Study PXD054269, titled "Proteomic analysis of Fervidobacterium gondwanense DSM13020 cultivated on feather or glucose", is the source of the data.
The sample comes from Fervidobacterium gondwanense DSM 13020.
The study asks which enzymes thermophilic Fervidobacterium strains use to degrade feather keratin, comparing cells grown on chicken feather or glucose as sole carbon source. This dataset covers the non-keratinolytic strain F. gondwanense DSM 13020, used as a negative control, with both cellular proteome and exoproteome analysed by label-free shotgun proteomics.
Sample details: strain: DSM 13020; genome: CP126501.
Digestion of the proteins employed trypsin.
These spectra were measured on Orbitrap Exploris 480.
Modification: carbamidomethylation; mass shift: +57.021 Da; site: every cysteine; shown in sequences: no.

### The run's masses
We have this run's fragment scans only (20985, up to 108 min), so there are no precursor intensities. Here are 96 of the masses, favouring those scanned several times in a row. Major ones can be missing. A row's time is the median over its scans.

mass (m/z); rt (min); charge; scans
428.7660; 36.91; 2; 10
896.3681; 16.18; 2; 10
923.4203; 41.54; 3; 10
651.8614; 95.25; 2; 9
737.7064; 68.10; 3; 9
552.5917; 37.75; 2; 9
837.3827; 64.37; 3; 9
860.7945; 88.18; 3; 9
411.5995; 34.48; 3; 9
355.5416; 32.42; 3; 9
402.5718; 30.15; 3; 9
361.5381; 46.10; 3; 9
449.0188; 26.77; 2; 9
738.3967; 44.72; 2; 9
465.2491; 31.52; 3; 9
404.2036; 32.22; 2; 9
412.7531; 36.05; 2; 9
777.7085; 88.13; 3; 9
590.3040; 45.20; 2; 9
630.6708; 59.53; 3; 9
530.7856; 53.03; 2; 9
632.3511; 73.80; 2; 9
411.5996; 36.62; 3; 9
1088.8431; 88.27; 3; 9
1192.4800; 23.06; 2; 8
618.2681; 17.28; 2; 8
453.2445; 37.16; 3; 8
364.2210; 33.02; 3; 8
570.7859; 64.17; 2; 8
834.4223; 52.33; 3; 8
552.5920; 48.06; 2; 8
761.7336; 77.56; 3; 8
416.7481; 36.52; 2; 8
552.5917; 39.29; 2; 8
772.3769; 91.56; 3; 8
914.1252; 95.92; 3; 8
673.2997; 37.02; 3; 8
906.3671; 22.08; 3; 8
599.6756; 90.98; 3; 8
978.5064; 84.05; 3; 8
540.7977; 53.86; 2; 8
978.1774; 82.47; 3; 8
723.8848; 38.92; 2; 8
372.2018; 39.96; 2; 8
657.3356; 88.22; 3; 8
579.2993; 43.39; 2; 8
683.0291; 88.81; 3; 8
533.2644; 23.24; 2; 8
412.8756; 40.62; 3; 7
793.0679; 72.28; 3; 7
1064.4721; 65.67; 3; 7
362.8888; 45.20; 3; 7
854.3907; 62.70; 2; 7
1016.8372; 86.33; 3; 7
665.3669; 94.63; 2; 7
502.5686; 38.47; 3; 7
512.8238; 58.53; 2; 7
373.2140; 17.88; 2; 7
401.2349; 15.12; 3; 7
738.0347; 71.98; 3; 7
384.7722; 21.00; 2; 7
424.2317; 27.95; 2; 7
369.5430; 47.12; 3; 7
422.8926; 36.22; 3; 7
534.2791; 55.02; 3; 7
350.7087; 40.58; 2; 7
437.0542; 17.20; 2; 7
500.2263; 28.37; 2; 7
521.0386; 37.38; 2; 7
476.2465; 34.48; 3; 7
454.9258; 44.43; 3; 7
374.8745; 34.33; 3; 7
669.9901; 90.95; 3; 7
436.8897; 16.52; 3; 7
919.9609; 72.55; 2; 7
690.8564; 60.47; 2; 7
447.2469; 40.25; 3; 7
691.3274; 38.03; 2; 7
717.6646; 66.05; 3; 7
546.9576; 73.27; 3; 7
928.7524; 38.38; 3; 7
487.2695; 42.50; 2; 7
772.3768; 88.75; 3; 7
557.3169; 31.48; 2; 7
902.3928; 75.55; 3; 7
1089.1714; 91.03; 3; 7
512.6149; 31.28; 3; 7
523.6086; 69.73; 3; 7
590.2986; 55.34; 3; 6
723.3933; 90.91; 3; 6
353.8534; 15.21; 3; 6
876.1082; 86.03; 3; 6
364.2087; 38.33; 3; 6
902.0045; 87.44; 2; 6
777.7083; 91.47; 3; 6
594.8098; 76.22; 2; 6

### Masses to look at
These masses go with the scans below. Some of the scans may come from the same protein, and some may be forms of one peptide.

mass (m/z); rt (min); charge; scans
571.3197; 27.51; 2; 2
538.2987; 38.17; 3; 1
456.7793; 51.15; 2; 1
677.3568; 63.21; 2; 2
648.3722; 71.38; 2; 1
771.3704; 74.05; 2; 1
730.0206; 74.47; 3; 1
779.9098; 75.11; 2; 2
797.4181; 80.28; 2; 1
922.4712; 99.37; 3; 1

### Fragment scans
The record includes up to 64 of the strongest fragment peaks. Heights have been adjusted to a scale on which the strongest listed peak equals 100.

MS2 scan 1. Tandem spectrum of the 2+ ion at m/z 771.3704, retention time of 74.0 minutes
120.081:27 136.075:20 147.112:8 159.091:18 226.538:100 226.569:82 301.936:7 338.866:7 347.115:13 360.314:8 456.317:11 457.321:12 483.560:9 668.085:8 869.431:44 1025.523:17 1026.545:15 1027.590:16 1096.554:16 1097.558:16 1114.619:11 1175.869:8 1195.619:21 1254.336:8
Potential peptides: {"WCVAGVPNPEWAR": "fairly confident, 90%"}
From: Aminopeptidase (SAMN02745226_01579, A0A1M7T615)
Peak assignments: 869.431 [y(7)], 1025.523 [y(9)], 1096.554 [y(10)], 1195.619 [y(11)], 347.115 [b(2)], 159.091 [immonium W], 1097.558 [y(10) iso1]

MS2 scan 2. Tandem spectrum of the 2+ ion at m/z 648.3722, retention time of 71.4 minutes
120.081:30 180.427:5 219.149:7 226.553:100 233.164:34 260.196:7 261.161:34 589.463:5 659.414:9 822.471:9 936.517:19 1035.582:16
Potential peptides: {"LFVNYSQAILK": "confident, 99%"}
From: Aminopeptidase (SAMN02745226_01579, A0A1M7T615)
Peak assignments: 260.196 [y(2)], 659.414 [y(6)], 822.471 [y(7)], 936.517 [y(8)], 1035.582 [y(9)], 261.161 [b(2)], 233.164 [a(2)], 120.081 [immonium F]

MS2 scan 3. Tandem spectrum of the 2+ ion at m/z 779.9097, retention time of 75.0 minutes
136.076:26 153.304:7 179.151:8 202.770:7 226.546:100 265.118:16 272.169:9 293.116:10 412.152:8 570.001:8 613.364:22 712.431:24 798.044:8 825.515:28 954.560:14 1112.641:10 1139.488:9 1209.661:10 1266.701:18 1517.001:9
Potential peptides: {"YEGPGTELVVELPR": "confident, 99%"}
From: Aminopeptidase (SAMN02745226_01579, A0A1M7T615)
Peak assignments: 272.169 [y(2)], 613.364 [y(5)], 712.431 [y(6)], 825.515 [y(7)], 954.560 [y(8)], 1112.641 [y(10)], 1266.701 [y(12)], 293.116 [b(2)], 265.118 [a(2)], 136.076 [immonium Y]

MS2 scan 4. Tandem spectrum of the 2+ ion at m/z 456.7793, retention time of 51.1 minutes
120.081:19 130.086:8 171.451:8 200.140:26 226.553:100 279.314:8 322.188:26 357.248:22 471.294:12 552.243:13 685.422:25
Potential peptides: {"NLTLNPLK": "fairly confident, 90%"}
From: Dihydroorotase (SAMN02745226_01399, A0A1M7SZJ3)
Peak assignments: 357.248 [y(3)], 471.294 [y(4)], 685.422 [y(6)], 130.086 [y(1)-NH3], 200.140 [a(2)]

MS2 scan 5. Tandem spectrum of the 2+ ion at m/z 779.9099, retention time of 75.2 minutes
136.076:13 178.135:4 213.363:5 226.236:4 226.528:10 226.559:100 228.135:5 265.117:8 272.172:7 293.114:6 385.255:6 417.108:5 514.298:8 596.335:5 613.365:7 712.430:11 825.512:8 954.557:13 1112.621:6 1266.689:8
Same precursor as scan 3 and at about the same time. Recurring here: that scan's b(2), y(2), y(5), y(6), y(7), y(8), y(10) and y(12).
Potential peptides: {"YEGPGTELVVELPR": "confident, 99%"}
From: Aminopeptidase (SAMN02745226_01579, A0A1M7T615)
Peak assignments: 272.172 [y(2)], 385.255 [y(3)], 514.298 [y(4)], 613.365 [y(5)], 712.430 [y(6)], 825.512 [y(7)], 954.557 [y(8)], 1112.621 [y(10)], 1266.689 [y(12)], 293.114 [b(2)], 596.335 [y(5)-NH3], 265.117 [a(2)], 136.076 [immonium Y]

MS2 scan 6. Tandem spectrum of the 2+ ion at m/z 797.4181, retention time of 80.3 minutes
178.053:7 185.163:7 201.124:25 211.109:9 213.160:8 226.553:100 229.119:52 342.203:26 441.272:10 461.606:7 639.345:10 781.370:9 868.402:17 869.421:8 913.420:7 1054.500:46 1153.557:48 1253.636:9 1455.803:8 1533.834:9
Potential peptides: {"EVLVVWNDTYISR": "confident, 99%"}
From: Aminopeptidase (SAMN02745226_01579, A0A1M7T615)
Peak assignments: 639.345 [y(5)], 868.402 [y(7)], 1054.500 [y(8)], 1153.557 [y(9)], 229.119 [b(2)], 342.203 [b(3)], 441.272 [b(4)], 211.109 [b(2)-H2O], 201.124 [a(2)], 185.163 [int VL-CO], 213.160 [int VL]

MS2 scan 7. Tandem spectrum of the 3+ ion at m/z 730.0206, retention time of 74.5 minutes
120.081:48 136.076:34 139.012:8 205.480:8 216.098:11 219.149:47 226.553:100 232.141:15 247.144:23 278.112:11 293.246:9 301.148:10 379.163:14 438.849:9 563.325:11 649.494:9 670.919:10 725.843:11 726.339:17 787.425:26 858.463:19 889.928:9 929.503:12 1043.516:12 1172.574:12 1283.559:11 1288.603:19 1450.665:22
Potential peptides: {"VFYNTLYDENAASHFALGR": "confident, 99%"}
From: Aminopeptidase (SAMN02745226_01579, A0A1M7T615)
Peak assignments: 232.141 [y(2)], 563.325 [y(5)], 787.425 [y(7)], 858.463 [y(8)], 929.503 [y(9)], 1172.574 [y(11)], 1450.665 [y(13)], 725.843 [y(13)^2+], 889.928 [y(16)^2+], 247.144 [b(2)], 219.149 [a(2)], 216.098 [int NT], 278.112 [int YN], 379.163 [int YNT], 120.081 [immonium F], 136.076 [immonium Y], 726.339 [y(13)^2+ iso1]

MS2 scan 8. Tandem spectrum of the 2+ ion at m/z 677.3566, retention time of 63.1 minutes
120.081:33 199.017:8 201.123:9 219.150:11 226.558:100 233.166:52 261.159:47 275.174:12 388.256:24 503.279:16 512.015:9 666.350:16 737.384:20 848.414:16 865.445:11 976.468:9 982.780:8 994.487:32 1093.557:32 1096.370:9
Potential peptides: {"IFVEQAYDLGAK": "confident, 99%"}
From: Aminopeptidase (SAMN02745226_01579, A0A1M7T615)
Peak assignments: 275.174 [y(3)], 388.256 [y(4)], 503.279 [y(5)], 666.350 [y(6)], 737.384 [y(7)], 865.445 [y(8)], 994.487 [y(9)], 1093.557 [y(10)], 261.159 [b(2)], 201.123 [y(2)-NH3], 848.414 [y(8)-NH3], 976.468 [y(9)-H2O], 233.166 [a(2)], 120.081 [immonium F]

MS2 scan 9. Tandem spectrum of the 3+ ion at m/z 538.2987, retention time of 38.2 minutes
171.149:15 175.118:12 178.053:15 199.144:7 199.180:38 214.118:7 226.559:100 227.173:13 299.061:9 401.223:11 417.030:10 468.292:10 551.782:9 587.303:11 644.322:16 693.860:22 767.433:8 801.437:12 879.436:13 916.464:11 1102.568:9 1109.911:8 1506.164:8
Potential peptides: {"LIVNASVDHKDFVR": "confident, 99%"}
From: Aminopeptidase (SAMN02745226_01579, A0A1M7T615)
Peak assignments: 175.118 [y(1)], 801.437 [y(6)], 401.223 [y(6)^2+], 916.464 [y(7)], 1102.568 [y(9)], 551.782 [y(9)^2+], 587.303 [y(10)^2+], 644.322 [y(11)^2+], 693.860 [y(12)^2+], 227.173 [b(2)], 199.180 [a(2)], 214.118 [int VN]

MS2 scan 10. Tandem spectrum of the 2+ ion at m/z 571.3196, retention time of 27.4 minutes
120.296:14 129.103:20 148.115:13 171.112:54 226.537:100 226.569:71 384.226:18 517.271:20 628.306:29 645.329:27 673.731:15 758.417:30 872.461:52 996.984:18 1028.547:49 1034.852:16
Potential peptides: {"IGVNLQNQQK": "confident, 99%"}
From: Aminopeptidase (SAMN02745226_01579, A0A1M7T615)
Peak assignments: 517.271 [y(4)], 645.329 [y(5)], 758.417 [y(6)], 872.461 [y(7)], 1028.547 [y(9)], 171.112 [b(2)], 384.226 [b(4)], 129.103 [y(1)-H2O], 628.306 [y(5)-NH3]

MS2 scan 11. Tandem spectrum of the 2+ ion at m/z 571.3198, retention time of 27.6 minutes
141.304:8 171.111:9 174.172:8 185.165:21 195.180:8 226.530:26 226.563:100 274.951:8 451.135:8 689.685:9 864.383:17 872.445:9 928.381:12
Potential peptides: {"IGVNLQNQQK": "tentative, 60%"}
From: Aminopeptidase (SAMN02745226_01579, A0A1M7T615), if the peptide is right
Peak assignments: 872.445 [y(7)], 171.111 [b(2)]

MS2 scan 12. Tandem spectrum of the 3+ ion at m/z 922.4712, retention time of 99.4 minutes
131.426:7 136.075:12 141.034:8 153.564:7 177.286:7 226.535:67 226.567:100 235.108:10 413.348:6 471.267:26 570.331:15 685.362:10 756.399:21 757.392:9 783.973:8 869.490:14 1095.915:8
Potential peptides: {"SFLEDGAATVSLVGSYADLLADVPAQR": "tentative, 60%"}
From: Aminopeptidase (SAMN02745226_01579, A0A1M7T615), if the peptide is right
Peak assignments: 471.267 [y(4)], 570.331 [y(5)], 685.362 [y(6)], 756.399 [y(7)], 869.490 [y(8)], 235.108 [b(2)], 136.075 [immonium Y]

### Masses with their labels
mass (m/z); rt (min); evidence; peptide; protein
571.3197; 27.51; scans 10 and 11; IGVNLQNQQK; Aminopeptidase (A0A1M7T615)
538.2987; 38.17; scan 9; LIVNASVDHKDFVR; Aminopeptidase (A0A1M7T615)
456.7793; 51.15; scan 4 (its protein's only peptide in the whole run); NLTLNPLK; Dihydroorotase (A0A1M7SZJ3) (rests on one peptide)
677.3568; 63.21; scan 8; IFVEQAYDLGAK; Aminopeptidase (A0A1M7T615)
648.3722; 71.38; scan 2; LFVNYSQAILK; Aminopeptidase (A0A1M7T615)
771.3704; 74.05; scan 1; WCVAGVPNPEWAR; Aminopeptidase (A0A1M7T615)
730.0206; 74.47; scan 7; VFYNTLYDENAASHFALGR; Aminopeptidase (A0A1M7T615)
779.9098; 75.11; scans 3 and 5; YEGPGTELVVELPR; Aminopeptidase (A0A1M7T615)
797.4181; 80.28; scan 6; EVLVVWNDTYISR; Aminopeptidase (A0A1M7T615)
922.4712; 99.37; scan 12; SFLEDGAATVSLVGSYADLLADVPAQR (uncertain); Aminopeptidase (A0A1M7T615), if the peptide is right

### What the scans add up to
- Scans 1, 2, 3, 5, 6, 7, 8, 9 and 10: 8 peptides of Aminopeptidase (SAMN02745226_01579, A0A1M7T615). These scans cover residues 5-64, 140-152, 205-218 and 325-343 of its 398 residues. Scans 11 and 12 may belong here too.